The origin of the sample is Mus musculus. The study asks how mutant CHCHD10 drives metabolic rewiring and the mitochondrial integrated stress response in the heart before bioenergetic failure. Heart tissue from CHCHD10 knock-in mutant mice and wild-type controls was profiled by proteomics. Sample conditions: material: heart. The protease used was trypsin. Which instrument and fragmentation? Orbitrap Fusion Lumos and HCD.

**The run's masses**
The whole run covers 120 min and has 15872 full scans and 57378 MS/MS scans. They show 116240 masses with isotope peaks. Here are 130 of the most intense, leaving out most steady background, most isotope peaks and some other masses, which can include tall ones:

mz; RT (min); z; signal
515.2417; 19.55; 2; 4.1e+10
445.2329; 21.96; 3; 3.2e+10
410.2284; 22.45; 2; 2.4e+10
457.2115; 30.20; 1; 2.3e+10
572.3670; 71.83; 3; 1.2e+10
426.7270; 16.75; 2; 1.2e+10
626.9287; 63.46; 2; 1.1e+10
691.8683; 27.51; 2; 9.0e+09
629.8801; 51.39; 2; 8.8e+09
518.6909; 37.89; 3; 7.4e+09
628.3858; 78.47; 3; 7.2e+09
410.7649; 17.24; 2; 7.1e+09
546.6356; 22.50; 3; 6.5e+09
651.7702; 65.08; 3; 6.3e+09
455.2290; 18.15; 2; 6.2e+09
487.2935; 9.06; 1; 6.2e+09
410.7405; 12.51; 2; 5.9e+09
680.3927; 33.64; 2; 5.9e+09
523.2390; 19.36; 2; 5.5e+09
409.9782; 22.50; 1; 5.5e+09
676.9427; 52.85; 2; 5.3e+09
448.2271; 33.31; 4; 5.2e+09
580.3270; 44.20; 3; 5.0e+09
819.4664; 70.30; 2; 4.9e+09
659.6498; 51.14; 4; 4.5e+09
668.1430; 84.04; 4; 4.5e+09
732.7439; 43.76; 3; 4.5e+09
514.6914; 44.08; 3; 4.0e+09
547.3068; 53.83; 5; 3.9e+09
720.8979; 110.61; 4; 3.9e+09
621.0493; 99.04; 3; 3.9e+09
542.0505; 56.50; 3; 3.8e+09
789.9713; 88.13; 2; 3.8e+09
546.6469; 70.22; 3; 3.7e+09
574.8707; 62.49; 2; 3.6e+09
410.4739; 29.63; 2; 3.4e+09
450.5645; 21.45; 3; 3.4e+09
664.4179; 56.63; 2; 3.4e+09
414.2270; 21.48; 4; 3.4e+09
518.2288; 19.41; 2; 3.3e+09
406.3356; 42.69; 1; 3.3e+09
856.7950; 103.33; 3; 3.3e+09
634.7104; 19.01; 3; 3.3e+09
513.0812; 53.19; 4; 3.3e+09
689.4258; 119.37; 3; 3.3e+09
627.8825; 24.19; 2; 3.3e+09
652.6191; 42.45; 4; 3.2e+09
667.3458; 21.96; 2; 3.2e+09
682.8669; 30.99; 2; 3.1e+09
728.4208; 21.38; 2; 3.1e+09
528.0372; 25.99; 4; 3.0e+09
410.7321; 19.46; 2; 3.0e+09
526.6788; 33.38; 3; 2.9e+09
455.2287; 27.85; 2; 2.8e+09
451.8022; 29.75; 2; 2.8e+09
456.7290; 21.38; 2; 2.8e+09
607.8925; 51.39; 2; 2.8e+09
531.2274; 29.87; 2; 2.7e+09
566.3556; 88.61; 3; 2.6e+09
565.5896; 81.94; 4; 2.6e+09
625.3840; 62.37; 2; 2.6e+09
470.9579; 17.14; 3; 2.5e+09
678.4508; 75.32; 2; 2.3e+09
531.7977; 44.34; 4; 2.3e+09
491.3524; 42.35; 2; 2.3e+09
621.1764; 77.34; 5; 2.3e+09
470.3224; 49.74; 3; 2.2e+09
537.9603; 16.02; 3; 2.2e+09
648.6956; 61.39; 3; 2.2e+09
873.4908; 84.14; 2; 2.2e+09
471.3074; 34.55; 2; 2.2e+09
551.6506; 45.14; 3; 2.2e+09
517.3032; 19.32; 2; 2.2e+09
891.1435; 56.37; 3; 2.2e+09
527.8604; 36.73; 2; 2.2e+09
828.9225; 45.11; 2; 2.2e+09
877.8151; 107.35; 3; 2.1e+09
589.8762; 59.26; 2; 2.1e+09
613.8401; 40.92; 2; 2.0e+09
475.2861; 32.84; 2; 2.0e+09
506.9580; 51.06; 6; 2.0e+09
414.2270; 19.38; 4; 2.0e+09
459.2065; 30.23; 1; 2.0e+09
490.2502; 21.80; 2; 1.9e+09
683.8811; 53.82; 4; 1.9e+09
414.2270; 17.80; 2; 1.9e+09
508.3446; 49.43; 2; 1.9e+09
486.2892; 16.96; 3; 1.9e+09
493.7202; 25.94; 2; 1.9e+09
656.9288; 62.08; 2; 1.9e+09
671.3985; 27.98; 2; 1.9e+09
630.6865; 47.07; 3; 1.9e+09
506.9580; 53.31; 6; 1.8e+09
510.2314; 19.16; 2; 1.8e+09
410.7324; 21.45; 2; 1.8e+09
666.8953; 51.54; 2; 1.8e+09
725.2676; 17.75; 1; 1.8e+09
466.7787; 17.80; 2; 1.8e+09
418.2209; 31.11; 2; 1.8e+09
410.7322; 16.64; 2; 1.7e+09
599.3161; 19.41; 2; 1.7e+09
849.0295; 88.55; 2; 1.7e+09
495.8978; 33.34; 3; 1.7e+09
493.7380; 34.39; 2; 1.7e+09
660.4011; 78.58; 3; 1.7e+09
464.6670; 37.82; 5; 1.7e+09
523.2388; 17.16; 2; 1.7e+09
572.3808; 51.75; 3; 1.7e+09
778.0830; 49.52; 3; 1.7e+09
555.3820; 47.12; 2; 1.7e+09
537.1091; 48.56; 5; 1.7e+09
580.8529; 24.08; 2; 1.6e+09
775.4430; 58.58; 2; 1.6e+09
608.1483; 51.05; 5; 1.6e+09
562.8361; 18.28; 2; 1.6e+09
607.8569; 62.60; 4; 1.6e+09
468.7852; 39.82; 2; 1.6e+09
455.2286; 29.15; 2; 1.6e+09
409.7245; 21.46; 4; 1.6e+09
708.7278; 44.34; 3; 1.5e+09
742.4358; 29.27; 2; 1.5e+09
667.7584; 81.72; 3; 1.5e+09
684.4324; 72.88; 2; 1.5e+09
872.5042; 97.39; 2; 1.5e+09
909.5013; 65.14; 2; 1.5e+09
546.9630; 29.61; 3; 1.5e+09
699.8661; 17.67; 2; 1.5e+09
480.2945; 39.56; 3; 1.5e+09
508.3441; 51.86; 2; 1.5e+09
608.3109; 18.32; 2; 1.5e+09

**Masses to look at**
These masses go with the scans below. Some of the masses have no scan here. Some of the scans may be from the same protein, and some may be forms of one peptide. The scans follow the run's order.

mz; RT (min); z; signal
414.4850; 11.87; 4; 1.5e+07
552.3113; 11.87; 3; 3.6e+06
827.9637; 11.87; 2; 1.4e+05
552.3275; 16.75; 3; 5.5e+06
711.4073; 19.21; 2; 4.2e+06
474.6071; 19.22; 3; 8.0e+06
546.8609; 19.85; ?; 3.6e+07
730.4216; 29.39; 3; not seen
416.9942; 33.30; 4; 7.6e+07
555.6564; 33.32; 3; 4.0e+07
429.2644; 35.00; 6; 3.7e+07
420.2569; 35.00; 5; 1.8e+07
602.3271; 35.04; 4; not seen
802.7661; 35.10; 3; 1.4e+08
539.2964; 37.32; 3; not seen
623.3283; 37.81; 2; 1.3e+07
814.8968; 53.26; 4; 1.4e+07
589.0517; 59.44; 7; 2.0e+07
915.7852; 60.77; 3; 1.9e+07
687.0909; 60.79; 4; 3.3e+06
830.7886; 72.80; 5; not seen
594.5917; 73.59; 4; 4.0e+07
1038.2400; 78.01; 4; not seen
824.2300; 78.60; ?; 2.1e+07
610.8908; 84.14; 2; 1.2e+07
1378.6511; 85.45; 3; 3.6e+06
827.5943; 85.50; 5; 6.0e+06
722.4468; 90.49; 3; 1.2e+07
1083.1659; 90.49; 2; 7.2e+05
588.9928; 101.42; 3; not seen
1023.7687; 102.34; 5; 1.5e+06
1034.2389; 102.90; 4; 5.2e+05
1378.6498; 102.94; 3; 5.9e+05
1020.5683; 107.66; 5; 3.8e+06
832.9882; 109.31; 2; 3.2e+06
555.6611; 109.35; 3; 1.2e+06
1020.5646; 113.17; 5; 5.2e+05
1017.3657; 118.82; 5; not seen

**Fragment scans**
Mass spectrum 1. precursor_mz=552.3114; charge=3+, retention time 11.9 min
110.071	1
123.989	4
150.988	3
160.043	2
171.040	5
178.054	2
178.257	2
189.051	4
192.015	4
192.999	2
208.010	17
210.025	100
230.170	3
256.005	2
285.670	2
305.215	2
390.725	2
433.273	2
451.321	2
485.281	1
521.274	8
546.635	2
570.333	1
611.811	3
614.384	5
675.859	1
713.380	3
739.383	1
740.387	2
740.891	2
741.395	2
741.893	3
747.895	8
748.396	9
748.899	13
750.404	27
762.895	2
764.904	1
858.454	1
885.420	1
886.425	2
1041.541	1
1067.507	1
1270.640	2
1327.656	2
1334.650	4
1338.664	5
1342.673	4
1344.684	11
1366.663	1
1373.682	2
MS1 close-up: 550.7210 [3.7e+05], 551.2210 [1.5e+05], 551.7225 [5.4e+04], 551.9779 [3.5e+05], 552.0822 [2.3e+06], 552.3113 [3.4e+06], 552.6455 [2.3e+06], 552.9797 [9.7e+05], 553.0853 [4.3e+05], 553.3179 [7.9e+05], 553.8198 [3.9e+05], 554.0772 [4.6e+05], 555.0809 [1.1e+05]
Peptide matches:
1) (tmtpro)-GAHAREDYK(tmtpro) [highly likely]
Source protein: Succinate dehydrogenase [ubiquinone] flavoprotein subunit, mitochondrial (Sdha, Q8K2B3)
Fragment annotation: 110.071 imm. H, 285.670 b3++, 305.215 tag ion, 390.725 b5-NH3++, 433.273 b2, 451.321 y1, 521.274 b7++, 546.635 parent-NH3+++, 570.333 b3, 614.384 y2, 858.454 y4, 1041.541 b7

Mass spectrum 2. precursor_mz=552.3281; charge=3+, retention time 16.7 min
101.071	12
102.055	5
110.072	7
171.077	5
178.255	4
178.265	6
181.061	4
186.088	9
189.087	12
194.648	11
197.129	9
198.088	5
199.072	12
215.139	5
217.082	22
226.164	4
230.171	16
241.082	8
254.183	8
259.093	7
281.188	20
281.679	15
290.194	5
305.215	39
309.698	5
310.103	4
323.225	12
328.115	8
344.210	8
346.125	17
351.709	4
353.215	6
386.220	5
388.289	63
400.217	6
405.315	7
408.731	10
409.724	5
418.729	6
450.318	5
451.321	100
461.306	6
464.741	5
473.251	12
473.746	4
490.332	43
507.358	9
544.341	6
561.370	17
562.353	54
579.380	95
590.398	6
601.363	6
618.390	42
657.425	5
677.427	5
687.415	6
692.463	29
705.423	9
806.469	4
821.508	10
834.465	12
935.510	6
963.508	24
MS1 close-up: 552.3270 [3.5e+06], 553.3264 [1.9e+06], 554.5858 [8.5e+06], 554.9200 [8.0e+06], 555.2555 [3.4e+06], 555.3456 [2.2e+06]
Peptide matches:
1) K(tmtpro)GQSEEIQK(tmtpro) [highly likely]
Source protein: Large ribosomal subunit protein eL24 (Rpl24, Q8BP67)
Fragment annotation: 101.071 imm. Q, 102.055 imm. E, 186.088 int GQ, 189.087 int SE-CO, 199.072 int SE-H2O, 217.082 int SE, 226.164 y1++, 241.082 int EE-H2O, 259.093 int EE, 281.679 y2-NH3++, 290.194 y2++, 305.215 tag ion, 309.698 b3++, 328.115 int SEE-H2O, 344.210 b4-H2O++, 346.125 int SEE, 353.215 b4++, 405.315 a1, 408.731 b5-H2O++, 451.321 y1, 473.251 b6-H2O++, 473.746 b6-NH3++, 490.332 b2, 561.370 y2-H2O, 562.353 y2-NH3, 579.380 y2, 590.398 a3, 601.363 b3-NH3, 618.390 b3, 677.427 a4, 687.415 b4-H2O, 692.463 y3, 705.423 b4, 806.469 a5, 821.508 y4, 834.465 b5, 935.510 a6, 963.508 b6

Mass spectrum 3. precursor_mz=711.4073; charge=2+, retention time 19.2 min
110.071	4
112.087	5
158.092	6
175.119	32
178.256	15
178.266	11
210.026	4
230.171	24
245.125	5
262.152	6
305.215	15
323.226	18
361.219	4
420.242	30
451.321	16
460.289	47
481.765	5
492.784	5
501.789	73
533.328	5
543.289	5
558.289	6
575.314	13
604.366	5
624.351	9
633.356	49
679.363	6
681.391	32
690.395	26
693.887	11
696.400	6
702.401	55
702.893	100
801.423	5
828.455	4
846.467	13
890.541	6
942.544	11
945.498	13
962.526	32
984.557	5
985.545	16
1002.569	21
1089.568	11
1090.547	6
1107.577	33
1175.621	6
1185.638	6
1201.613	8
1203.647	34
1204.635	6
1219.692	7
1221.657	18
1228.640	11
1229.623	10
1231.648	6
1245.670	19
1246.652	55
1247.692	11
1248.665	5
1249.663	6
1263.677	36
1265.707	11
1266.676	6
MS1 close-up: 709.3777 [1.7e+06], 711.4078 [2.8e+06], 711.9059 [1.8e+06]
Peptide matches:
1) (tmtpro)-DLASRDVVSR [almost certain]
Source protein: Succinate dehydrogenase [ubiquinone] flavoprotein subunit, mitochondrial (Sdha, Q8K2B3)
Fragment annotation: 112.087 imm. R-NH3, 158.092 y1-NH3, 175.119 y1, 245.125 y2-NH3, 262.152 y2, 305.215 tag ion, 361.219 y3, 420.242 b1, 460.289 y4, 481.765 b6++, 492.784 y9-H2O++, 501.789 y9++, 533.328 b2, 558.289 y5-NH3, 575.314 y5, 604.366 b3, 624.351 b9++, 702.401 parent-H2O++, 702.893 parent-NH3++, 801.423 y7-NH3, 945.498 b6-NH3, 962.526 b6, 984.557 y9-H2O, 985.545 y9-NH3, 1002.569 y9, 1219.692 a9, 1247.692 b9

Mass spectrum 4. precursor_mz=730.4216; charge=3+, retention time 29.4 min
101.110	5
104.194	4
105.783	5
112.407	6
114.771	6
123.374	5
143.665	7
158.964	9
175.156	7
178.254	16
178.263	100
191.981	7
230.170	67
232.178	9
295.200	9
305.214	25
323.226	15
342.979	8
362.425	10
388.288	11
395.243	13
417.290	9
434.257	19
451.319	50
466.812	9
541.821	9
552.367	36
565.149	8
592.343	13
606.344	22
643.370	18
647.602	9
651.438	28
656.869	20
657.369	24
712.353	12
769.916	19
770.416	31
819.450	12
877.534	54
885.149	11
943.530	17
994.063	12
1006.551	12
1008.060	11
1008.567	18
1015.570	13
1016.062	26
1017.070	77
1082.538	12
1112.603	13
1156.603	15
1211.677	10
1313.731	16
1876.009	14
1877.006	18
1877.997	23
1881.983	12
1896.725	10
Peptide matches:
1) (tmtpro)-ESK(tmtpro)EETPEVTK(tmtpro) [almost certain]
Source protein: Microtubule-associated protein 1B (Map1b, P14873)
Fragment annotation: 305.214 tag ion, 434.257 b1, 451.319 y1, 541.821 b4++, 552.367 y2, 606.344 b5++, 651.438 y3, 656.869 b6++, 657.369 b6++ iso1, 769.916 b8++, 770.416 b8++ iso1, 819.450 b9++, 877.534 y5, 1211.677 b5

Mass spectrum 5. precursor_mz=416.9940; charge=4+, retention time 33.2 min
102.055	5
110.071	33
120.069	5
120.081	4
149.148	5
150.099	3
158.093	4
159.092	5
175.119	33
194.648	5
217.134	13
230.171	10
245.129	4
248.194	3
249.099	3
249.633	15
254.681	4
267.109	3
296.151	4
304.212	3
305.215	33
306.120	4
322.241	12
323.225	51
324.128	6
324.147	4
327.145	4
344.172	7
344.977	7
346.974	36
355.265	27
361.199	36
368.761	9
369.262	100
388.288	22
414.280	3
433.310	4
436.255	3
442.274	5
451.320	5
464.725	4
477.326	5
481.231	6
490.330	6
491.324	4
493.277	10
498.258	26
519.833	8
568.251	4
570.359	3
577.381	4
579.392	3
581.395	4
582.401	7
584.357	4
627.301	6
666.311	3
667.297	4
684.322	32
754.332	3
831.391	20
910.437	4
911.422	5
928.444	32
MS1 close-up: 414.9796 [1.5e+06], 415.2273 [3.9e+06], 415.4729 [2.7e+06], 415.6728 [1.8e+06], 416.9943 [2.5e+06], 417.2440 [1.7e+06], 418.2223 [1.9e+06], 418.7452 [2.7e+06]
Peptide matches:
1) (tmtpro)-K(tmtpro)PFGEHWR [almost certain]
Source protein: Succinate dehydrogenase [ubiquinone] flavoprotein subunit, mitochondrial (Sdha, Q8K2B3)
Fragment annotation: 102.055 imm. E, 110.071 imm. H, 120.081 imm. F, 158.093 y1-NH3, 159.092 imm. W, 175.119 y1, 217.134 int PF-CO, 245.129 int PF, 249.099 int EH-H2O, 249.633 y3++, 267.109 int EH, 296.151 int HW-CO, 305.215 tag ion, 324.147 int HW, 344.172 y2-NH3, 361.199 y2, 369.262 b1++, 464.725 y7++, 481.231 y3-NH3, 491.324 b3++, 498.258 y3, 519.833 b4++, 568.251 int PFGEH, 584.357 b5++, 627.301 y4, 666.311 y5-H2O, 667.297 y5-NH3, 684.322 y5, 754.332 int PFGEHW, 831.391 y6, 910.437 y7-H2O, 911.422 y7-NH3, 928.444 y7

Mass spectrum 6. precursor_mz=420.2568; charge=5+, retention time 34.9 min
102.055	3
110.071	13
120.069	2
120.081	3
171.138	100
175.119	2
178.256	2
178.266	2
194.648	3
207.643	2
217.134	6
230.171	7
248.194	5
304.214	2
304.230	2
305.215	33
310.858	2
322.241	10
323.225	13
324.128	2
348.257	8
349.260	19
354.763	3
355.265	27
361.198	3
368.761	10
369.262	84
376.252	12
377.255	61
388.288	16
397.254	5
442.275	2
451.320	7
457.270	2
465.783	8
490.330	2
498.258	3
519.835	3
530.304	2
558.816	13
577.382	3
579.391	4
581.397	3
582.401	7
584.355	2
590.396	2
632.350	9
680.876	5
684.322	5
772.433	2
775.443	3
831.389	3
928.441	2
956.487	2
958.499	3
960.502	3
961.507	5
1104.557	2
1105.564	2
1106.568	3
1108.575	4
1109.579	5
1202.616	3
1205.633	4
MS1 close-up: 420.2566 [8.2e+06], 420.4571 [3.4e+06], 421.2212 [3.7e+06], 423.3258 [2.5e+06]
Compared with scan 5, this peptide measures about 432.30 Da heavier. Shared peaks include that scan's b1++, b4++ and b5++. Moved by the same mass, divided by the ion's charge: scan 5's y3++ to 465.783 (y4++ here), y7++ to 680.876 (y8++ here).
Peptide matches:
1) (tmtpro)-K(tmtpro)PFGEHWRK(tmtpro) [almost certain]
Source protein: Succinate dehydrogenase [ubiquinone] flavoprotein subunit, mitochondrial (Sdha, Q8K2B3)
Fragment annotation: 102.055 imm. E, 110.071 imm. H, 120.081 imm. F, 304.214 y2++, 305.215 tag ion, 310.858 y4+++, 324.128 int GEH, 369.262 b1++, 397.254 y3++, 451.320 y1, 457.270 y4-NH3++, 465.783 y4++, 519.835 b4++, 530.304 y5++, 558.816 y6++, 584.355 b5++, 590.396 y2-NH3, 632.350 y7++, 680.876 y8++

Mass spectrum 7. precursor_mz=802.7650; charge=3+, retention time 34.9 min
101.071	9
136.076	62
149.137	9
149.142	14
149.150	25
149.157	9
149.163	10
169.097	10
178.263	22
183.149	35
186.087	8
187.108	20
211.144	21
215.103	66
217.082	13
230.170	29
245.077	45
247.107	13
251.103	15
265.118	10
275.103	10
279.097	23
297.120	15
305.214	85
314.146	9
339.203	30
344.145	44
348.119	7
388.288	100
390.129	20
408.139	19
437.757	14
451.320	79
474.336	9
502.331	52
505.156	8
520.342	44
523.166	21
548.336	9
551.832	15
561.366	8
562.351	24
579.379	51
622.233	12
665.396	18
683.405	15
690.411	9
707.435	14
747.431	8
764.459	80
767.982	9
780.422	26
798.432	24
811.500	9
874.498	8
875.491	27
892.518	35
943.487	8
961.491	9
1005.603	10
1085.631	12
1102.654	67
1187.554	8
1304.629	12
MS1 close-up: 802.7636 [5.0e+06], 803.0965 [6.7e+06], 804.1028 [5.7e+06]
Peptide matches:
1) VDEYDYSK(tmtpro)PIQGQQK(tmtpro) [almost certain]
Source protein: Succinate dehydrogenase [ubiquinone] flavoprotein subunit, mitochondrial (Sdha, Q8K2B3)
Fragment annotation: 101.071 imm. Q, 136.076 imm. Y, 183.149 int PI-CO, 186.087 int QG, 187.108 a2, 211.144 int PI, 215.103 b2, 217.082 int DE-CO, 245.077 int DE, 251.103 int YS, 279.097 int YD, 305.214 tag ion, 314.146 int QGQ, 339.203 int PIQ, 344.145 b3, 390.129 int DEY-H2O, 408.139 int DEY, 451.320 y1, 502.331 int SK(tmtpro)-H2O, 520.342 int SK(tmtpro), 523.166 int DEYD, 551.832 y7++, 561.366 y2-H2O, 562.351 y2-NH3, 579.379 y2, 622.233 b5, 665.396 int YSK(tmtpro)-H2O, 683.405 int YSK(tmtpro), 690.411 y3-NH3, 707.435 y3, 747.431 y4-NH3, 764.459 y4, 767.982 y8++, 798.432 int DYSK(tmtpro), 811.500 y9++, 875.491 y5-NH3, 892.518 y5, 1005.603 y6, 1085.631 y7-NH3, 1102.654 y7, 1304.629 b8

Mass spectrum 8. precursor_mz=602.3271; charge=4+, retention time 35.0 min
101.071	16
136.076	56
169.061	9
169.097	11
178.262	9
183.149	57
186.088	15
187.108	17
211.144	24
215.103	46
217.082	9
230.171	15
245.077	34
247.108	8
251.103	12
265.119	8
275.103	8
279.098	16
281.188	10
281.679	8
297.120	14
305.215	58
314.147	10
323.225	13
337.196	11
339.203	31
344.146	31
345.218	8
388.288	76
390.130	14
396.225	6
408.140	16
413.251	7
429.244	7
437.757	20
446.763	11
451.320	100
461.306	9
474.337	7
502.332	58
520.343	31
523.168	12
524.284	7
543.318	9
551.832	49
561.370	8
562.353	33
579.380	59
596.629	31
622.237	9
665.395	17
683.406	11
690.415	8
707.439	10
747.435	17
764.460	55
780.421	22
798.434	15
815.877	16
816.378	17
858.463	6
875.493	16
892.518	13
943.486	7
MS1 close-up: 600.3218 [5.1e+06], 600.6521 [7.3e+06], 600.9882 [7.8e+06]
Same neutral mass as scan 7, in a different charge state and at about the same time. Shared peaks include that scan's b3, b5, y1, y2, y3, y4, y5 and y7++.
Peptide matches:
1) VDEYDYSK(tmtpro)PIQGQQK(tmtpro) [almost certain]
Source protein: Succinate dehydrogenase [ubiquinone] flavoprotein subunit, mitochondrial (Sdha, Q8K2B3)
Fragment annotation: 101.071 imm. Q, 136.076 imm. Y, 187.108 a2, 215.103 b2, 281.679 y2-NH3++, 305.215 tag ion, 314.147 int QGQ, 339.203 int PIQ, 344.146 b3, 390.130 int DEY-H2O, 396.225 int PIQG, 408.140 int DEY, 446.763 y5++, 451.320 y1, 523.168 int DEYD, 524.284 int PIQGQ, 543.318 y7-NH3++, 551.832 y7++, 561.370 y2-H2O, 562.353 y2-NH3, 579.380 y2, 622.237 b5, 665.395 int YSK(tmtpro)-H2O, 683.406 int YSK(tmtpro), 690.415 y3-NH3, 707.439 y3, 747.435 y4-NH3, 764.460 y4, 798.434 int DYSK(tmtpro), 875.493 y5-NH3, 892.518 y5

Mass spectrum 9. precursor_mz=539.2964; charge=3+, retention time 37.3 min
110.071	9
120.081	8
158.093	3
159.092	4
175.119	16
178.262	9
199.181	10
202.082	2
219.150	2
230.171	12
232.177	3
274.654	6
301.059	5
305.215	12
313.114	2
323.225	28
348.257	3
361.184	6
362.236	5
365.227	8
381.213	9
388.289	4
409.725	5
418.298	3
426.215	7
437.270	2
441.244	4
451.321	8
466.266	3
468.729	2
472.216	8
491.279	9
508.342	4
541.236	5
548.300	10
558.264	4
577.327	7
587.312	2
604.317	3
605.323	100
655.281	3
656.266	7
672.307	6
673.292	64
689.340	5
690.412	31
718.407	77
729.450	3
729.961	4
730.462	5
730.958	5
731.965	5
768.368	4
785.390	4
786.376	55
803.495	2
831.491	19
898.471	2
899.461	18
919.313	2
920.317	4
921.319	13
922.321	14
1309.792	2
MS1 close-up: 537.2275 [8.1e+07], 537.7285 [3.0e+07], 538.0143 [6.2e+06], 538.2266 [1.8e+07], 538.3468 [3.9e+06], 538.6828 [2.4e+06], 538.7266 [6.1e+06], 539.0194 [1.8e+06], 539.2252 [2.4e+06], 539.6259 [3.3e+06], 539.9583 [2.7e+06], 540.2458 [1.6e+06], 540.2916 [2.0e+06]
Peptide matches:
1) (tmtpro)-GEGGILINS(-h2o)QGER [highly likely]
Source protein: Succinate dehydrogenase [ubiquinone] flavoprotein subunit, mitochondrial (Sdha, Q8K2B3)
Fragment annotation: 158.093 y1-NH3, 175.119 y1, 305.215 tag ion, 361.184 y3, 362.236 b1, 472.216 y4-NH3, 491.279 b2, 541.236 y5-NH3, 548.300 b3, 558.264 y5, 577.327 a4, 587.312 b4-H2O, 605.323 b4, 655.281 y6-NH3, 672.307 y6, 690.412 a5, 718.407 b5, 768.368 y7-NH3, 785.390 y7, 803.495 a6, 831.491 b6, 898.471 y8

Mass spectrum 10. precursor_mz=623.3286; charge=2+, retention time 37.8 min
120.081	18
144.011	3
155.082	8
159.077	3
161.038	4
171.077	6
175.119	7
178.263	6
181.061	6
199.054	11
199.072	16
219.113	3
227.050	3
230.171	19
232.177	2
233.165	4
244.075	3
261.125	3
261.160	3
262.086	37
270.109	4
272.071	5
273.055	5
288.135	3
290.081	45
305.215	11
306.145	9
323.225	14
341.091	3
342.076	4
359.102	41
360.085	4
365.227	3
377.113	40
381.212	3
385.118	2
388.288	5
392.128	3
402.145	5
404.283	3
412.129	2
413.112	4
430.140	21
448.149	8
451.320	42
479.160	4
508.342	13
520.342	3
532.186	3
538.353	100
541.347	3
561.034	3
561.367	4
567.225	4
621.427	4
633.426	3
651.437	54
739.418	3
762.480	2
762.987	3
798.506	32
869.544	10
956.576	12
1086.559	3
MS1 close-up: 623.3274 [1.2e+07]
Peptide matches:
1) C(cam)ESAFLSK(tmtpro) [almost certain]
Source protein: Large ribosomal subunit protein eL24 (Rpl24, Q8BP67)
Fragment annotation: 120.081 imm. F, 159.077 int SA, 219.113 int AF, 233.165 int FL-CO, 261.160 int FL, 262.086 a2, 272.071 b2-H2O, 288.135 int SAF-H2O, 290.081 b2, 305.215 tag ion, 306.145 int SAF, 359.102 b3-H2O, 377.113 b3, 430.140 b4-H2O, 448.149 b4, 451.320 y1, 520.342 y2-H2O, 538.353 y2, 633.426 y3-H2O, 651.437 y3, 798.506 y4, 869.544 y5, 956.576 y6

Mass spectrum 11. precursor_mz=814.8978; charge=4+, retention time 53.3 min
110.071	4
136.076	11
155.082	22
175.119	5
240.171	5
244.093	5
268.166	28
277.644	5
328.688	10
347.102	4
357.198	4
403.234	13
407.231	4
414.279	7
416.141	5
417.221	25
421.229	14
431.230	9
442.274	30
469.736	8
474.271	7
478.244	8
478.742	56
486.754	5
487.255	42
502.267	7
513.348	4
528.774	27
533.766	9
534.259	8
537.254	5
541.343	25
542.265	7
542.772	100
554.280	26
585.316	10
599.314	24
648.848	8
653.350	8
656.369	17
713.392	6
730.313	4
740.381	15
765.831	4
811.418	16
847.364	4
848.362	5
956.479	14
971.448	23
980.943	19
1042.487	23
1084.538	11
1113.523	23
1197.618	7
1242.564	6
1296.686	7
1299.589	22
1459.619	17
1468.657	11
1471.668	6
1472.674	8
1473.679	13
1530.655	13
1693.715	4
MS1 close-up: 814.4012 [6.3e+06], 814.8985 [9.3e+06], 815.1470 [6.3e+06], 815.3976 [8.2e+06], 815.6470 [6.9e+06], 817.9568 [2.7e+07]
Peptide matches:
1) (tmtpro)-HVN(deam)GQDQIVPGLYAC(cam)GEAAC(cam)ASVHGANR [almost certain]
Source protein: Succinate dehydrogenase [ubiquinone] flavoprotein subunit, mitochondrial (Sdha, Q8K2B3)
Fragment annotation: 110.071 imm. H, 136.076 imm. Y, 155.082 int PG, 175.119 y1, 244.093 int QD, 268.166 int PGL, 277.644 y5++, 328.688 b3++, 347.102 int C(cam)GE, 357.198 b4++, 414.279 a1, 416.141 int N(deam)GQD, 417.221 y4, 421.229 b5++, 431.230 int PGLY, 442.274 b1, 469.736 b6-H2O++, 478.742 b6++, 502.267 int PGLYA, 513.348 a2, 533.766 b7-H2O++, 534.259 b7-NH3++, 537.254 y5-NH3, 541.343 b2, 542.772 b7++, 554.280 y5, 599.314 b8++, 648.848 b9++, 653.350 y6, 656.369 b3, 713.392 b4, 730.313 y14++, 740.381 y7, 765.831 y15++, 811.418 y8, 847.364 y16++, 956.479 b6, 971.448 y9, 980.943 y19++, 1042.487 y10, 1084.538 b7, 1113.523 y11, 1197.618 b8, 1242.564 y12, 1296.686 b9, 1299.589 y13, 1459.619 y14, 1530.655 y15, 1693.715 y16

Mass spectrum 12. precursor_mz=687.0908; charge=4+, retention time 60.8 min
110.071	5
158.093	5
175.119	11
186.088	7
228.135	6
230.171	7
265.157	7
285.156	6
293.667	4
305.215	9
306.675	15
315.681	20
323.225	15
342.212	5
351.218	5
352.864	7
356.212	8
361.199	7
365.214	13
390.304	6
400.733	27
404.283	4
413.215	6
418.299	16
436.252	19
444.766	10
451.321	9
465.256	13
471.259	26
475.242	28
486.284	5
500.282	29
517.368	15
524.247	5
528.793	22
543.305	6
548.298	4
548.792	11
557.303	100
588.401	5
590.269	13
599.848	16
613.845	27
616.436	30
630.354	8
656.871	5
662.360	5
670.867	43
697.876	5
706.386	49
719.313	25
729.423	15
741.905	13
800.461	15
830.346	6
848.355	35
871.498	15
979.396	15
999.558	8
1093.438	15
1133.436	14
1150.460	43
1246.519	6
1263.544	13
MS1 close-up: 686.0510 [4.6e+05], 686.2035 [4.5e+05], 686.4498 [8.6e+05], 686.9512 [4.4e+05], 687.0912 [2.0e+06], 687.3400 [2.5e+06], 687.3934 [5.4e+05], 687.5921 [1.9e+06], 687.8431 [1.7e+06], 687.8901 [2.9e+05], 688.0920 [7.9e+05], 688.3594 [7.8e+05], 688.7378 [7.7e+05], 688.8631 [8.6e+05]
Peptide matches:
1) (tmtpro)-SHTVAAQGGINAALGNMEEDNWR [almost certain]
Source protein: Succinate dehydrogenase [ubiquinone] flavoprotein subunit, mitochondrial (Sdha, Q8K2B3)
Fragment annotation: 110.071 imm. H, 158.093 y1-NH3, 175.119 y1, 186.088 int QG, 228.135 int IN, 265.157 b2++, 285.156 int GIN, 305.215 tag ion, 306.675 b3-H2O++, 315.681 b3++, 356.212 b4-H2O++, 361.199 y2, 365.214 b4++, 400.733 b5++, 436.252 b6++, 475.242 y3, 500.282 b7++, 528.793 b8++, 548.298 b9-H2O++, 548.792 b9-NH3++, 557.303 b9++, 590.269 y4, 613.845 b10++, 630.354 b3, 662.360 b11-NH3++, 670.867 b11++, 697.876 b12-NH3++, 706.386 b12++, 719.313 y5, 729.423 b4, 741.905 b13++, 800.461 b5, 830.346 y6-H2O, 848.355 y6, 871.498 b6, 979.396 y7, 999.558 b7, 1093.438 y8, 1133.436 y9-NH3, 1150.460 y9, 1246.519 y10-NH3, 1263.544 y10

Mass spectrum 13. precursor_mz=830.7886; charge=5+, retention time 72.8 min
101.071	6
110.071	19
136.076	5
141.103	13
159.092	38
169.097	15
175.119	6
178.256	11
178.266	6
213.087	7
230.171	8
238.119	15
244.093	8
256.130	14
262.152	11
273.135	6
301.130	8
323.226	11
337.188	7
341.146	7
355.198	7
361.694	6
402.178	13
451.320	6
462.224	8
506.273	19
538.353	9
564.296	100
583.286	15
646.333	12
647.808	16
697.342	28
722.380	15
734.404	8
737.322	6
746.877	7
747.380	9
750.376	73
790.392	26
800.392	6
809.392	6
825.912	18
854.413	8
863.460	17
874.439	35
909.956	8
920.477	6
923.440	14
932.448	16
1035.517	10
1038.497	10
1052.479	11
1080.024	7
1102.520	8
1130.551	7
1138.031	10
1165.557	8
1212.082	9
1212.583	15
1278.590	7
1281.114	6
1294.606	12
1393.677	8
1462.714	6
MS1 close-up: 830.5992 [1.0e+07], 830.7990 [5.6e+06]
Peptide matches:
1) (tmtpro)-GSDWLGDQDAIHYM(ox)TEQAPASVVELENYGM(ox)PFSR [highly likely]
Source protein: Succinate dehydrogenase [ubiquinone] flavoprotein subunit, mitochondrial (Sdha, Q8K2B3)
Fragment annotation: 101.071 imm. Q, 110.071 imm. H, 136.076 imm. Y, 159.092 imm. W, 175.119 y1, 238.119 int PAS-H2O, 256.130 int PAS, 262.152 y2, 355.198 int PASV, 506.273 y4, 564.296 b3, 646.333 y6-CH4SO, 722.380 a4, 750.376 b4, 800.392 b12++, 809.392 y7-CH4SO, 863.460 b5, 920.477 b6, 923.440 y8-CH4SO, 1035.517 b7, 1052.479 y9-CH4SO, 1278.590 b9, 1294.606 y11-CH4SO, 1393.677 y12-CH4SO, 1462.714 b11

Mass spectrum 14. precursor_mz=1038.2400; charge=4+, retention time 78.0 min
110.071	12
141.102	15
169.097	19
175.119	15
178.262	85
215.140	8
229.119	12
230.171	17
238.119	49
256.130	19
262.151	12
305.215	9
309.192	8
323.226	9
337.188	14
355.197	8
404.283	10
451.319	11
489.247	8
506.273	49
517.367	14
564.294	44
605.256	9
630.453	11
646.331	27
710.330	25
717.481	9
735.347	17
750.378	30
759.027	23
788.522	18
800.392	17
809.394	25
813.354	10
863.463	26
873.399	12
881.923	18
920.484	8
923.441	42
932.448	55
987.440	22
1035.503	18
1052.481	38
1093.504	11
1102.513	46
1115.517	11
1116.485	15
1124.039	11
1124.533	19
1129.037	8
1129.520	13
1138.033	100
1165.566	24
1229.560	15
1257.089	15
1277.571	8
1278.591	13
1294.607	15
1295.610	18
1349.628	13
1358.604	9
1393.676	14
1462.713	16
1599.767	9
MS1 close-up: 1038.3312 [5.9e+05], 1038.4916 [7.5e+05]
The same neutral mass as scan 13, at another charge, but 5 min later. Shared peaks include scan 13's b6, b7, b9, b11, b12++, y1, y2 and y4.
Peptide matches:
1) (tmtpro)-GSDWLGDQDAIHYM(ox)TEQAPASVVELENYGM(ox)PFSR [almost certain]
Source protein: Succinate dehydrogenase [ubiquinone] flavoprotein subunit, mitochondrial (Sdha, Q8K2B3)
Fragment annotation: 110.071 imm. H, 175.119 y1, 238.119 int PAS-H2O, 256.130 int PAS, 262.151 y2, 305.215 tag ion, 355.197 int PASV, 489.247 y4-NH3, 506.273 y4, 564.294 b3, 646.331 y6-CH4SO, 710.330 y6, 750.378 b4, 800.392 b12++, 809.394 y7-CH4SO, 863.463 b5, 873.399 y7, 881.923 b13++, 920.484 b6, 923.441 y8-CH4SO, 987.440 y8, 1035.503 b7, 1052.481 y9-CH4SO, 1116.485 y9, 1165.566 y10-CH4SO, 1229.560 y10, 1278.591 b9, 1294.607 y11-CH4SO, 1295.610 y11-CH4SO iso1, 1349.628 b10, 1358.604 y11, 1393.676 y12-CH4SO, 1462.713 b11, 1599.767 b12

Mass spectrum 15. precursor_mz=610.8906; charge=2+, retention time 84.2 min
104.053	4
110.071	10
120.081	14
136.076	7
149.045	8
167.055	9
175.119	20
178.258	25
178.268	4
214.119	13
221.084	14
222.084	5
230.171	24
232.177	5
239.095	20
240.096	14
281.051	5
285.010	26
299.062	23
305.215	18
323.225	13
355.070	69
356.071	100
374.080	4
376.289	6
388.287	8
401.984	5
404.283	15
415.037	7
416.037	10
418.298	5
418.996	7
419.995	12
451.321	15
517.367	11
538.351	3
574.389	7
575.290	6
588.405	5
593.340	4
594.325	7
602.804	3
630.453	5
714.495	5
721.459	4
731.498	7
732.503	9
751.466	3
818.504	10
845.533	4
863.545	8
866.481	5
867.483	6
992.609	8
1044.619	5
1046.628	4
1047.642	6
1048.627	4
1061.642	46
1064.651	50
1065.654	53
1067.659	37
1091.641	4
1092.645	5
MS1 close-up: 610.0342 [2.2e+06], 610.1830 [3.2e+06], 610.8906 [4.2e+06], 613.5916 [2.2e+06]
Peptide matches:
1) (tmtpro)-VLLTMIAR [highly likely]
Source protein: Vesicle-trafficking protein SEC22b (Sec22b, O08547)
Fragment annotation: 104.053 imm. M, 175.119 y1, 305.215 tag ion, 376.289 a1, 404.283 b1, 517.367 b2, 630.453 b3, 731.498 b4

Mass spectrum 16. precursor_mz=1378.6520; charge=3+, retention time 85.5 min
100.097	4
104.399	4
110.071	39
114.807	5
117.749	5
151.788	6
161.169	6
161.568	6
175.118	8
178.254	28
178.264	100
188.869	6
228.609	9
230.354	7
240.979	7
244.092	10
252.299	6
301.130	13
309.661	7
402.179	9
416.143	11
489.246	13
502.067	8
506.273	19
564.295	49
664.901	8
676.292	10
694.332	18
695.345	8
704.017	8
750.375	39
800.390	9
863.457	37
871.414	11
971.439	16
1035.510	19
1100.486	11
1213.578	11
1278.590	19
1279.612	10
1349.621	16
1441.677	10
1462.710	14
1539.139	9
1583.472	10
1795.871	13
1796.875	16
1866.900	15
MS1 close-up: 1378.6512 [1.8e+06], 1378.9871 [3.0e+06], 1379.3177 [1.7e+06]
Against scan 13, the neutral mass is about 15.97 Da lighter. Recurring here: scan 13's b4, b5, b7, b9, b11, b12++, y1 and y4.
Peptide matches:
1) (tmtpro)-GSDWLGDQDAIHYM(ox)TEQAPASVVELENYGMPFSR [almost certain]
Source protein: Succinate dehydrogenase [ubiquinone] flavoprotein subunit, mitochondrial (Sdha, Q8K2B3)
Fragment annotation: 110.071 imm. H, 175.118 y1, 244.092 int DQ, 301.130 int HY, 416.143 int GDQD, 489.246 y4-NH3, 506.273 y4, 564.295 b3, 694.332 y6, 750.375 b4, 800.390 b12++, 863.457 b5, 971.439 y8, 1035.510 b7, 1100.486 y9, 1213.578 y10, 1278.590 b9, 1349.621 b10, 1441.677 y12, 1462.710 b11, 1795.871 y16, 1796.875 y16 iso1, 1866.900 y17

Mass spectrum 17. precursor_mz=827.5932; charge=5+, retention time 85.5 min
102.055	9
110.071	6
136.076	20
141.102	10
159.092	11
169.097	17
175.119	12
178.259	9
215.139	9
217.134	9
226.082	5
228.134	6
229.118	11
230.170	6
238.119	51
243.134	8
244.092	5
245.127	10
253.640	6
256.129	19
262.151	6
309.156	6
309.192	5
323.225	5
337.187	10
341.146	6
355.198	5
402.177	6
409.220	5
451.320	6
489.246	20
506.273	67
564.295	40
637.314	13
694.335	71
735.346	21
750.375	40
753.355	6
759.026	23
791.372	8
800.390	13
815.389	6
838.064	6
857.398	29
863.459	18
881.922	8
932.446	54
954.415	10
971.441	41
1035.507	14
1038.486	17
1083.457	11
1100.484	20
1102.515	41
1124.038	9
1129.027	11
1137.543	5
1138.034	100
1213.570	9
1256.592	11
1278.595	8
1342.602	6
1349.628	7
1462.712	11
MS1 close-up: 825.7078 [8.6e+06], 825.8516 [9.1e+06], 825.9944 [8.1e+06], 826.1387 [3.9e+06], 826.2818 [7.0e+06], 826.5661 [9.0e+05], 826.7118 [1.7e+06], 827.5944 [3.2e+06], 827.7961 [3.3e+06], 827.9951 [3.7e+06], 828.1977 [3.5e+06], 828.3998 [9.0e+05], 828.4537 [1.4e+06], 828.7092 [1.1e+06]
The same neutral mass as scan 16, in a different charge state and at about the same time. The peaks in common include scan 16's b11, b12++, y1, y4, y6, y8, y9 and y10.
Peptide matches:
1) (tmtpro)-GSDWLGDQDAIHYM(ox)TEQAPASVVELENYGMPFSR [almost certain]
Source protein: Succinate dehydrogenase [ubiquinone] flavoprotein subunit, mitochondrial (Sdha, Q8K2B3)
Fragment annotation: 102.055 imm. E, 110.071 imm. H, 136.076 imm. Y, 141.102 int AP-CO, 159.092 imm. W, 169.097 int AP, 175.119 y1, 215.139 int EL-CO, 229.118 int VE, 238.119 int PAS-H2O, 243.134 int EL, 244.092 int DQ, 245.127 y2-NH3, 253.640 y4++, 256.129 int PAS, 262.151 y2, 355.198 int PASV, 409.220 y3, 489.246 y4-NH3, 506.273 y4, 564.295 b3, 637.314 y5, 694.335 y6, 750.375 b4, 800.390 b12++, 857.398 y7, 863.459 b5, 881.922 b13++, 954.415 y8-NH3, 971.441 y8, 1035.507 b7, 1083.457 y9-NH3, 1100.484 y9, 1213.570 y10, 1278.595 b9, 1342.602 y11, 1349.628 b10, 1462.712 b11

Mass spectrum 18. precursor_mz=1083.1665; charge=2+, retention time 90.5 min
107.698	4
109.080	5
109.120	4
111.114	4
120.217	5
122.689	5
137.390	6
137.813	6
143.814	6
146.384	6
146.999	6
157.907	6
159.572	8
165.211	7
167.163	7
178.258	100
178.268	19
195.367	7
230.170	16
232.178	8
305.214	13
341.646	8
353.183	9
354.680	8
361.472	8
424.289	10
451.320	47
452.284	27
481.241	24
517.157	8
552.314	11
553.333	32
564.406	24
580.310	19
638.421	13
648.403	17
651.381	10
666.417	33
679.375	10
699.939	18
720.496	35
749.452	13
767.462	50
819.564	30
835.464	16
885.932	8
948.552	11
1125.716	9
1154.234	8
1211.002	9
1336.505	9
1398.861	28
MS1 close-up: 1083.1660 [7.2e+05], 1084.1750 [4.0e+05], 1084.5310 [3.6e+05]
Peptide matches:
1) (tmtpro)-FTITPPSAQVVGVLK(tmtpro) [almost certain]
Source protein: F-actin-capping protein subunit alpha-1 (Capza1, P47753)
Fragment annotation: 305.214 tag ion, 353.183 int PPSA, 424.289 a1, 451.320 y1, 452.284 b1, 481.241 int PPSAQ, 553.333 b2, 564.406 y2, 580.310 int PPSAQV, 638.421 a3, 648.403 b3-H2O, 666.417 b3, 699.939 y11++, 720.496 y4, 749.452 b4-H2O, 767.462 b4, 819.564 y5, 1398.861 y11

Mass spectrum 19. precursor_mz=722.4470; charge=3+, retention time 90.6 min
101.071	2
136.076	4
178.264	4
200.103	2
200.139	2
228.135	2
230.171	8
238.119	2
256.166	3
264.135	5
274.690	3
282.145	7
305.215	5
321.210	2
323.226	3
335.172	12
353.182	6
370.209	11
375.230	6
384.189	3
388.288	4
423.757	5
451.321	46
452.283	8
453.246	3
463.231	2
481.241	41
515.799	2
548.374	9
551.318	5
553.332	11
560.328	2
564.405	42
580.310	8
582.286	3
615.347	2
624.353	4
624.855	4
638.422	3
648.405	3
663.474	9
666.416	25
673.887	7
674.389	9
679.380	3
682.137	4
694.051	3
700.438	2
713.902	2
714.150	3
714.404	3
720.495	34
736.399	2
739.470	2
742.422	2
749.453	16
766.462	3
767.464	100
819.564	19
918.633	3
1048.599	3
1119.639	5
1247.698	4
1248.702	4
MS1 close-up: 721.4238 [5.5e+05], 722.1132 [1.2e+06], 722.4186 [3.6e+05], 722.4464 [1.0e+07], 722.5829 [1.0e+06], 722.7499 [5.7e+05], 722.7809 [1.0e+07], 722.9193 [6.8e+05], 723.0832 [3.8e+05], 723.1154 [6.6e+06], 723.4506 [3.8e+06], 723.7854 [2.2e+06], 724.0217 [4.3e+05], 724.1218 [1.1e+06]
The same neutral mass as scan 18, in a different charge state and at about the same time. Shared peaks include scan 18's b1, b2, b3, b4, y1, y2, y4 and y5.
Peptide matches:
1) (tmtpro)-FTITPPSAQVVGVLK(tmtpro) [almost certain]
Source protein: F-actin-capping protein subunit alpha-1 (Capza1, P47753)
Fragment annotation: 101.071 imm. Q, 200.103 int AQ, 200.139 int QV-CO, 228.135 int QV, 256.166 int VVG, 264.135 int PPS-H2O, 282.145 int PPS, 305.215 tag ion, 353.182 int PPSA, 384.189 int PSAQ, 451.321 y1, 452.283 b1, 481.241 int PPSAQ, 553.332 b2, 564.405 y2, 580.310 int PPSAQV, 638.422 a3, 648.405 b3-H2O, 663.474 y3, 666.416 b3, 720.495 y4, 739.470 a4, 749.453 b4-H2O, 767.464 b4, 819.564 y5, 918.633 y6, 1048.599 b7, 1119.639 b8, 1247.698 b9, 1248.702 b9 iso1

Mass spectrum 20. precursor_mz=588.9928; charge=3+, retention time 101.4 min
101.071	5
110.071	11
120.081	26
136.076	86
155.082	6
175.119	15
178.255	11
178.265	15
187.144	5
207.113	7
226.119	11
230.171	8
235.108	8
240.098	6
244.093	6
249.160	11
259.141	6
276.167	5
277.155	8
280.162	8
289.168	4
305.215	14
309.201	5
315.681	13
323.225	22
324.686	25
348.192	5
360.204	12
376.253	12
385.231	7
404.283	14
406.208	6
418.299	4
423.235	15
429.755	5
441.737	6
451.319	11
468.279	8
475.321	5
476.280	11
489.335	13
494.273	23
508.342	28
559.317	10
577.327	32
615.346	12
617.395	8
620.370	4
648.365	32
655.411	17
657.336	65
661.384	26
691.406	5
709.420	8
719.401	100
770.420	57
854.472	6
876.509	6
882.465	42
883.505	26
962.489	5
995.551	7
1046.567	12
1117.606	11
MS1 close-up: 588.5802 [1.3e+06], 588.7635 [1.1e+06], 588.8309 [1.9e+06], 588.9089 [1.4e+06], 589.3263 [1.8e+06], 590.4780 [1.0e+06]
Peptide matches:
1) (tmtpro)-GNTAAYLLYAFTR [almost certain]
Source protein: Arginine--tRNA ligase, cytoplasmic (Rars1, Q9D0I9)
Fragment annotation: 120.081 imm. F, 136.076 imm. Y, 175.119 y1, 207.113 int AY-CO, 235.108 int AY, 249.160 int YL-CO, 259.141 y2-NH3, 276.167 y2, 277.155 int YL, 305.215 tag ion, 348.192 int AYL, 406.208 y3-NH3, 423.235 y3, 476.280 b2, 494.273 y4, 577.327 b3, 620.370 a4, 648.365 b4, 657.336 y5, 691.406 a5, 719.401 b5, 770.420 y6, 854.472 a6, 882.465 b6, 883.505 y7, 995.551 b7, 1046.567 y8, 1117.606 y9

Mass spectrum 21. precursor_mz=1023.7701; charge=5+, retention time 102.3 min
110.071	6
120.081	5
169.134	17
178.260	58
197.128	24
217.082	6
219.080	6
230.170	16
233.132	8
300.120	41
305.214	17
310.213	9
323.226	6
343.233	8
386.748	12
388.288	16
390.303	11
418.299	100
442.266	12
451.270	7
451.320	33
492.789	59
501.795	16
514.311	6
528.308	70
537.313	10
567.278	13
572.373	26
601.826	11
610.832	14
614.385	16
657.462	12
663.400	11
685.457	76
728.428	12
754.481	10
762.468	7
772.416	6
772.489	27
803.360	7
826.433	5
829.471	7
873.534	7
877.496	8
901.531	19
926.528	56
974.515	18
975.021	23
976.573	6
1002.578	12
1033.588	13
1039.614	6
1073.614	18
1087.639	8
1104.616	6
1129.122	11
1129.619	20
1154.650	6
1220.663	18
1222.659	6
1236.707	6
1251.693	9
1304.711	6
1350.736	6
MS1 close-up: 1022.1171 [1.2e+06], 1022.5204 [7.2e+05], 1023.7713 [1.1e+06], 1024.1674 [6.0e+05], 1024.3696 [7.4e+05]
Peptide matches:
1) (tmtpro)-LPGISETAM(ox)IFAGVDVTK(tmtpro)EPIPVLPTVHYNM(ox)GGIPTNYK(tmtpro) [highly likely]
Source protein: Succinate dehydrogenase [ubiquinone] flavoprotein subunit, mitochondrial (Sdha, Q8K2B3)
Fragment annotation: 110.071 imm. H, 120.081 imm. F, 169.134 int PV-CO, 197.128 int PV, 217.082 int SE, 219.080 int AM(ox), 305.214 tag ion, 310.213 int IPV, 390.303 a1, 418.299 b1, 451.320 y1, 572.373 b3, 614.385 y2, 657.462 a4, 663.400 int TK(tmtpro)E, 685.457 b4, 728.428 y3, 754.481 b5-H2O, 762.468 int VTK(tmtpro)E, 772.489 b5, 829.471 y4, 873.534 a6, 901.531 b6, 926.528 y5, 1002.578 b7, 1039.614 y6, 1073.614 b8, 1220.663 b9, 1350.736 y10-CH4SO

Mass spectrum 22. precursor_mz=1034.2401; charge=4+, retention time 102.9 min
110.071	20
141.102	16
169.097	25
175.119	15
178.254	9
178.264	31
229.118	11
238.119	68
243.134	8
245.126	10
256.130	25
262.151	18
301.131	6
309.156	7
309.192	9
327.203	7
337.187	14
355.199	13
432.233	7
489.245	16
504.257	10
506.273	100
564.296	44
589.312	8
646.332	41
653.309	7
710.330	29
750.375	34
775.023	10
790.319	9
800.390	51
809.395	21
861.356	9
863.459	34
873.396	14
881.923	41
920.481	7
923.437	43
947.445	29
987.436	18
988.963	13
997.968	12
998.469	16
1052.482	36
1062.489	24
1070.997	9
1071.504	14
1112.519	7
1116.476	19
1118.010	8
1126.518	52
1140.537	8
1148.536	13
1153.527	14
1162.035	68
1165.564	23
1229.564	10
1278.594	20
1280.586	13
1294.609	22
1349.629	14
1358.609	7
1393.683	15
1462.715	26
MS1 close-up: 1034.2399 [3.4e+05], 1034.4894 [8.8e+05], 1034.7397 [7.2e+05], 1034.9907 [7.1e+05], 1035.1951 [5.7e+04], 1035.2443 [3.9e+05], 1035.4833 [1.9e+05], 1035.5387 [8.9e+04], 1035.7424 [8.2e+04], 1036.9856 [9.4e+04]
The same neutral mass as scan 17, in a different charge state, but 17 min later. A modification may sit on another residue here, which would move the fragments between the two sites. Shared peaks include that scan's b9, b10, b11, b12++, b13++, y1, y2 and y4.
Peptide matches:
1) (tmtpro)-GSDWLGDQDAIHYMTEQAPASVVELENYGM(ox)PFSR [almost certain]
Source protein: Succinate dehydrogenase [ubiquinone] flavoprotein subunit, mitochondrial (Sdha, Q8K2B3)
Fragment annotation: 110.071 imm. H, 141.102 int AP-CO, 169.097 int AP, 175.119 y1, 229.118 int VE, 238.119 int PAS-H2O, 243.134 int EL, 245.126 y2-NH3, 256.130 int PAS, 262.151 y2, 301.131 int HY, 355.199 int PASV, 489.245 y4-NH3, 506.273 y4, 564.296 b3, 589.312 y5-CH4SO, 646.332 y6-CH4SO, 653.309 y5, 710.330 y6, 750.375 b4, 800.390 b12++, 809.395 y7-CH4SO, 863.459 b5, 873.396 y7, 881.923 b13++, 920.481 b6, 923.437 y8-CH4SO, 947.445 b14++, 987.436 y8, 988.963 b15-H2O++, 997.968 b15++, 998.469 b15++ iso1, 1052.482 y9-CH4SO, 1062.489 b16++, 1112.519 y20-NH3++, 1116.476 y9, 1118.010 b17-NH3++, 1126.518 b17++, 1153.527 b18-NH3++, 1162.035 b18++, 1165.564 y10-CH4SO, 1229.564 y10, 1278.594 b9, 1280.586 b21-H2O++, 1294.609 y11-CH4SO, 1349.629 b10, 1358.609 y11, 1393.683 y12-CH4SO, 1462.715 b11

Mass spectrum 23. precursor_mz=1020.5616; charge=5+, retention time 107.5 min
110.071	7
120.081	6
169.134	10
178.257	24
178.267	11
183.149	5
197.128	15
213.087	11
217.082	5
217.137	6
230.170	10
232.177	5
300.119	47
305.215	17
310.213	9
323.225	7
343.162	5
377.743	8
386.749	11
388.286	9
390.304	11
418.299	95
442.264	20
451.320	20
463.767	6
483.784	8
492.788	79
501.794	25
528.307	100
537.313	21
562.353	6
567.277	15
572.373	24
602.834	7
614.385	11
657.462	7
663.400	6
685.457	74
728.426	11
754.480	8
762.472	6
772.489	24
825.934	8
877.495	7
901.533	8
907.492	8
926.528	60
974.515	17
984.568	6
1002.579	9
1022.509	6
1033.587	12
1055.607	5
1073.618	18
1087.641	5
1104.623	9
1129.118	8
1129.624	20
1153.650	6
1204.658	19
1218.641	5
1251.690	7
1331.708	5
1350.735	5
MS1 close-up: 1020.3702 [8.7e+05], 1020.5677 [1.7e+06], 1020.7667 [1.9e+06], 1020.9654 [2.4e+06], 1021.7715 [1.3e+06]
Against scan 21, the neutral mass is about 16.04 Da lighter. Shared peaks include scan 21's b5, b6, b7, b8, y1, y2, y3 and y5.
Peptide matches:
1) (tmtpro)-LPGISETAMIFAGVDVTK(tmtpro)EPIPVLPTVHYNM(ox)GGIPTNYK(tmtpro) [highly likely]
Source protein: Succinate dehydrogenase [ubiquinone] flavoprotein subunit, mitochondrial (Sdha, Q8K2B3)
Fragment annotation: 110.071 imm. H, 120.081 imm. F, 169.134 int PV-CO, 197.128 int PV, 217.082 int SE, 305.215 tag ion, 310.213 int IPV, 343.162 int AGVD, 390.304 a1, 418.299 b1, 451.320 y1, 463.767 y5++, 562.353 int K(tmtpro)E, 572.373 b3, 614.385 y2, 657.462 a4, 663.400 int TK(tmtpro)E, 685.457 b4, 728.426 y3, 754.480 b5-H2O, 762.472 int VTK(tmtpro)E, 772.489 b5, 901.533 b6, 926.528 y5, 984.568 b7-H2O, 1002.579 b7, 1055.607 b8-H2O, 1073.618 b8, 1153.650 y8, 1204.658 b9, 1350.735 y10-CH4SO

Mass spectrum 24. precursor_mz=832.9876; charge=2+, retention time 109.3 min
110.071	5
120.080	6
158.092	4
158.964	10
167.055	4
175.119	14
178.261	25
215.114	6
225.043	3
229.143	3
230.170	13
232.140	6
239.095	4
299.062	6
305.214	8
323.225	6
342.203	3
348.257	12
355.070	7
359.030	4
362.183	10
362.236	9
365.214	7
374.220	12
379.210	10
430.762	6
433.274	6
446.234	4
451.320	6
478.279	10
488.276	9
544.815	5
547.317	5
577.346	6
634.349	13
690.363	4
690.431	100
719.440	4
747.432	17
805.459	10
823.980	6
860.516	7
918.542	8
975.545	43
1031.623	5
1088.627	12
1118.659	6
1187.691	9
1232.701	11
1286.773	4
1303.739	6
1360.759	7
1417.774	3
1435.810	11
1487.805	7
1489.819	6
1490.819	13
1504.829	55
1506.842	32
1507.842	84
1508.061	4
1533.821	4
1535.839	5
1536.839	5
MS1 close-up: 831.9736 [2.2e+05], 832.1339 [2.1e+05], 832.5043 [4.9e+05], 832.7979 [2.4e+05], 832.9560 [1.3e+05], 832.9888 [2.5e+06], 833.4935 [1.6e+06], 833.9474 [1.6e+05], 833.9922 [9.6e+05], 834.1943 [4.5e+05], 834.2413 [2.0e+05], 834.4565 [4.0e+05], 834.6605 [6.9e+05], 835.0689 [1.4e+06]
Peptide matches:
1) (tmtpro)-GANSLLDLVVFGR [almost certain]
Source protein: Succinate dehydrogenase [ubiquinone] flavoprotein subunit, mitochondrial (Sdha, Q8K2B3)
Fragment annotation: 120.080 imm. F, 158.092 y1-NH3, 175.119 y1, 215.114 y2-NH3, 232.140 y2, 305.214 tag ion, 342.203 int LLD, 362.183 y3-NH3, 362.236 b1, 379.210 y3, 433.274 b2, 478.279 y4, 547.317 b3, 577.346 y5, 634.349 b4, 690.431 y6, 719.440 a5, 747.432 b5, 805.459 y7, 823.980 parent-H2O++, 860.516 b6, 918.542 y8, 975.545 b7, 1031.623 y9, 1088.627 b8, 1118.659 y10, 1187.691 b9, 1232.701 y11, 1286.773 b10, 1303.739 y12

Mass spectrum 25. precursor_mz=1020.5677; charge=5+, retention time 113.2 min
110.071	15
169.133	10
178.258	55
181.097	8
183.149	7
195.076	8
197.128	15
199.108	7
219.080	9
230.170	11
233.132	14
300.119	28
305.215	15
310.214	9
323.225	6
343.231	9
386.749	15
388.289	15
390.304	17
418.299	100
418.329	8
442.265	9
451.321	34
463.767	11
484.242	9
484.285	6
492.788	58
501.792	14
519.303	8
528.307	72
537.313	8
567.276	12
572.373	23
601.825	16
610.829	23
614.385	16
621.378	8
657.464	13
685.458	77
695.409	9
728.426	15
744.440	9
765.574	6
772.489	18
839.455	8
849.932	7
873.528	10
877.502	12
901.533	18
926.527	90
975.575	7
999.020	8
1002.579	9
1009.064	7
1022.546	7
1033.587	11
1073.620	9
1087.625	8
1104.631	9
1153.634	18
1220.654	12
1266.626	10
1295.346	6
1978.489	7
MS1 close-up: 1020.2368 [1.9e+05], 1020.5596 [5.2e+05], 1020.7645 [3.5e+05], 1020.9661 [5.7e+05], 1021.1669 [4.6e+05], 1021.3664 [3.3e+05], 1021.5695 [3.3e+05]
The same precursor as scan 23, but 6 min later. A modification may sit on another residue here, which would move the fragments between the two sites. Shared peaks include scan 23's b6, b7, b8, y1, y2, y3, y5 and y5++.
Peptide matches:
1) (tmtpro)-LPGISETAM(ox)IFAGVDVTK(tmtpro)EPIPVLPTVHYNMGGIPTNYK(tmtpro) [highly likely]
Source protein: Succinate dehydrogenase [ubiquinone] flavoprotein subunit, mitochondrial (Sdha, Q8K2B3)
Fragment annotation: 110.071 imm. H, 169.133 int PV-CO, 181.097 int PT-H2O, 197.128 int PV, 199.108 int PT, 219.080 int AM(ox), 305.215 tag ion, 310.214 int IPV, 390.304 a1, 418.299 b1, 451.321 y1, 463.767 y5++, 484.242 int PGISE, 572.373 b3, 614.385 y2, 657.464 a4, 685.458 b4, 728.426 y3, 772.489 b5, 849.932 y12++, 901.533 b6, 926.527 y5, 1002.579 b7, 1073.620 b8, 1220.654 b9

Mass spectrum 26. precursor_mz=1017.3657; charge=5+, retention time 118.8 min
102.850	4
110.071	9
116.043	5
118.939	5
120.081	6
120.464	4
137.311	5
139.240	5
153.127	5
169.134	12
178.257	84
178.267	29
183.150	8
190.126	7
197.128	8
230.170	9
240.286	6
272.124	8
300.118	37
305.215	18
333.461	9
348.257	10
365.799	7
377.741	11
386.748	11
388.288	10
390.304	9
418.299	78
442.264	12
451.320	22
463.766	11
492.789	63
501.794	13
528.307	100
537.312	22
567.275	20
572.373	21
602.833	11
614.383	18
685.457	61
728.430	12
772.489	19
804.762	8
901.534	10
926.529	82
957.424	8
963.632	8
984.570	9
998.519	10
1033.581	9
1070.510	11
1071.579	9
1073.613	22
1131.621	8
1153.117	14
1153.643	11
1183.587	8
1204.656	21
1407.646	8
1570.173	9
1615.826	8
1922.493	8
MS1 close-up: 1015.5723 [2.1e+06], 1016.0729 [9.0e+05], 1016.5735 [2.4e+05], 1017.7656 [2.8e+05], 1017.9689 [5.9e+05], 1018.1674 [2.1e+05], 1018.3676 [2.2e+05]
Relative to scan 23, this peptide measures about 15.98 Da lighter. Recurring here: scan 23's b6, b8, b9, y1, y2, y3, y5 and y5++.
Peptide matches:
1) (tmtpro)-LPGISETAMIFAGVDVTK(tmtpro)EPIPVLPTVHYNMGGIPTNYK(tmtpro) [highly likely]
Source protein: Succinate dehydrogenase [ubiquinone] flavoprotein subunit, mitochondrial (Sdha, Q8K2B3)
Fragment annotation: 110.071 imm. H, 120.081 imm. F, 169.134 int PV-CO, 197.128 int PV, 272.124 int GVD, 305.215 tag ion, 390.304 a1, 418.299 b1, 451.320 y1, 463.766 y5++, 572.373 b3, 614.383 y2, 685.457 b4, 728.430 y3, 772.489 b5, 901.534 b6, 926.529 y5, 984.570 b7-H2O, 998.519 y15++, 1073.613 b8, 1153.117 y18++, 1204.656 b9

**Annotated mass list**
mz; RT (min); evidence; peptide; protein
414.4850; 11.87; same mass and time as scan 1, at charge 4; (tmtpro)-GAHAREDYK(tmtpro); Sdha
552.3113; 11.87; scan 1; (tmtpro)-GAHAREDYK(tmtpro); Sdha
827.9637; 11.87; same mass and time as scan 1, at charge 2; (tmtpro)-GAHAREDYK(tmtpro); Sdha
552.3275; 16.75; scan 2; K(tmtpro)GQSEEIQK(tmtpro); Rpl24
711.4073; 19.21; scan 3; (tmtpro)-DLASRDVVSR; Sdha
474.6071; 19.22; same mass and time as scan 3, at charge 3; (tmtpro)-DLASRDVVSR; Sdha
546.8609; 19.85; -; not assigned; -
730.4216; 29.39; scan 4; (tmtpro)-ESK(tmtpro)EETPEVTK(tmtpro); Map1b
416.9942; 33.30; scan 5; (tmtpro)-K(tmtpro)PFGEHWR; Sdha
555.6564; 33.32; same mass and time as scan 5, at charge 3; (tmtpro)-K(tmtpro)PFGEHWR; Sdha
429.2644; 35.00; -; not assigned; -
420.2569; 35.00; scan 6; (tmtpro)-K(tmtpro)PFGEHWRK(tmtpro); Sdha
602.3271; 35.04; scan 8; VDEYDYSK(tmtpro)PIQGQQK(tmtpro); Sdha
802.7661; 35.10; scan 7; VDEYDYSK(tmtpro)PIQGQQK(tmtpro); Sdha
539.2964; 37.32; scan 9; (tmtpro)-GEGGILINS(-h2o)QGER; Sdha
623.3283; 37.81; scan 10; C(cam)ESAFLSK(tmtpro); Rpl24
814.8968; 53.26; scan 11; (tmtpro)-HVN(deam)GQDQIVPGLYAC(cam)GEAAC(cam)ASVHGANR; Sdha
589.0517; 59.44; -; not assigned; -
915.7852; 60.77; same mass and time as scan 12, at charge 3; (tmtpro)-SHTVAAQGGINAALGNMEEDNWR; Sdha
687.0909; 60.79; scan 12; (tmtpro)-SHTVAAQGGINAALGNMEEDNWR; Sdha
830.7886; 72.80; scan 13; (tmtpro)-GSDWLGDQDAIHYM(ox)TEQAPASVVELENYGM(ox)PFSR; Sdha
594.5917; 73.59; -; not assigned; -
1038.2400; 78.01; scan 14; (tmtpro)-GSDWLGDQDAIHYM(ox)TEQAPASVVELENYGM(ox)PFSR; Sdha
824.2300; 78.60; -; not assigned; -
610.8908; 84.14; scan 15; (tmtpro)-VLLTMIAR; Sec22b
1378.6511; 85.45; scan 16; (tmtpro)-GSDWLGDQDAIHYM(ox)TEQAPASVVELENYGMPFSR; Sdha
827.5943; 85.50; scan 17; (tmtpro)-GSDWLGDQDAIHYM(ox)TEQAPASVVELENYGMPFSR; Sdha
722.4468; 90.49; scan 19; (tmtpro)-FTITPPSAQVVGVLK(tmtpro); Capza1
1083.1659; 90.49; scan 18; (tmtpro)-FTITPPSAQVVGVLK(tmtpro); Capza1
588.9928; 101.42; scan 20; (tmtpro)-GNTAAYLLYAFTR; Rars1
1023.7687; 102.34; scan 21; (tmtpro)-LPGISETAM(ox)IFAGVDVTK(tmtpro)EPIPVLPTVHYNM(ox)GGIPTNYK(tmtpro); Sdha
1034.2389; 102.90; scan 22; (tmtpro)-GSDWLGDQDAIHYMTEQAPASVVELENYGM(ox)PFSR; Sdha
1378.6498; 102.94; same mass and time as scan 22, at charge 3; (tmtpro)-GSDWLGDQDAIHYMTEQAPASVVELENYGM(ox)PFSR; Sdha
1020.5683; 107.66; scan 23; (tmtpro)-LPGISETAMIFAGVDVTK(tmtpro)EPIPVLPTVHYNM(ox)GGIPTNYK(tmtpro); Sdha
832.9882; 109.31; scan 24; (tmtpro)-GANSLLDLVVFGR; Sdha
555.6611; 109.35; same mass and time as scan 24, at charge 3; (tmtpro)-GANSLLDLVVFGR; Sdha
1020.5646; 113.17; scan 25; (tmtpro)-LPGISETAM(ox)IFAGVDVTK(tmtpro)EPIPVLPTVHYNMGGIPTNYK(tmtpro); Sdha
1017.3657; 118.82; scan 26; (tmtpro)-LPGISETAMIFAGVDVTK(tmtpro)EPIPVLPTVHYNMGGIPTNYK(tmtpro); Sdha

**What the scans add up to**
- Scans 1, 3, 5, 6, 7, 8, 9, 11, 12, 13, 14, 16, 17, 21, 22, 23, 24, 25 and 26: 11 peptides of Succinate dehydrogenase [ubiquinone] flavoprotein subunit, mitochondrial (Sdha, Q8K2B3). These scans cover residues 98-120, 129-162, 313-325, 336-345, 380-418, 424-451, 453-465, 590-598 and 601-624 of its 664 residues.
- Scans 2 and 10: 2 peptides of Large ribosomal subunit protein eL24 (Rpl24, Q8BP67). These scans cover residues 36-43 and 61-69 of its 157 residues.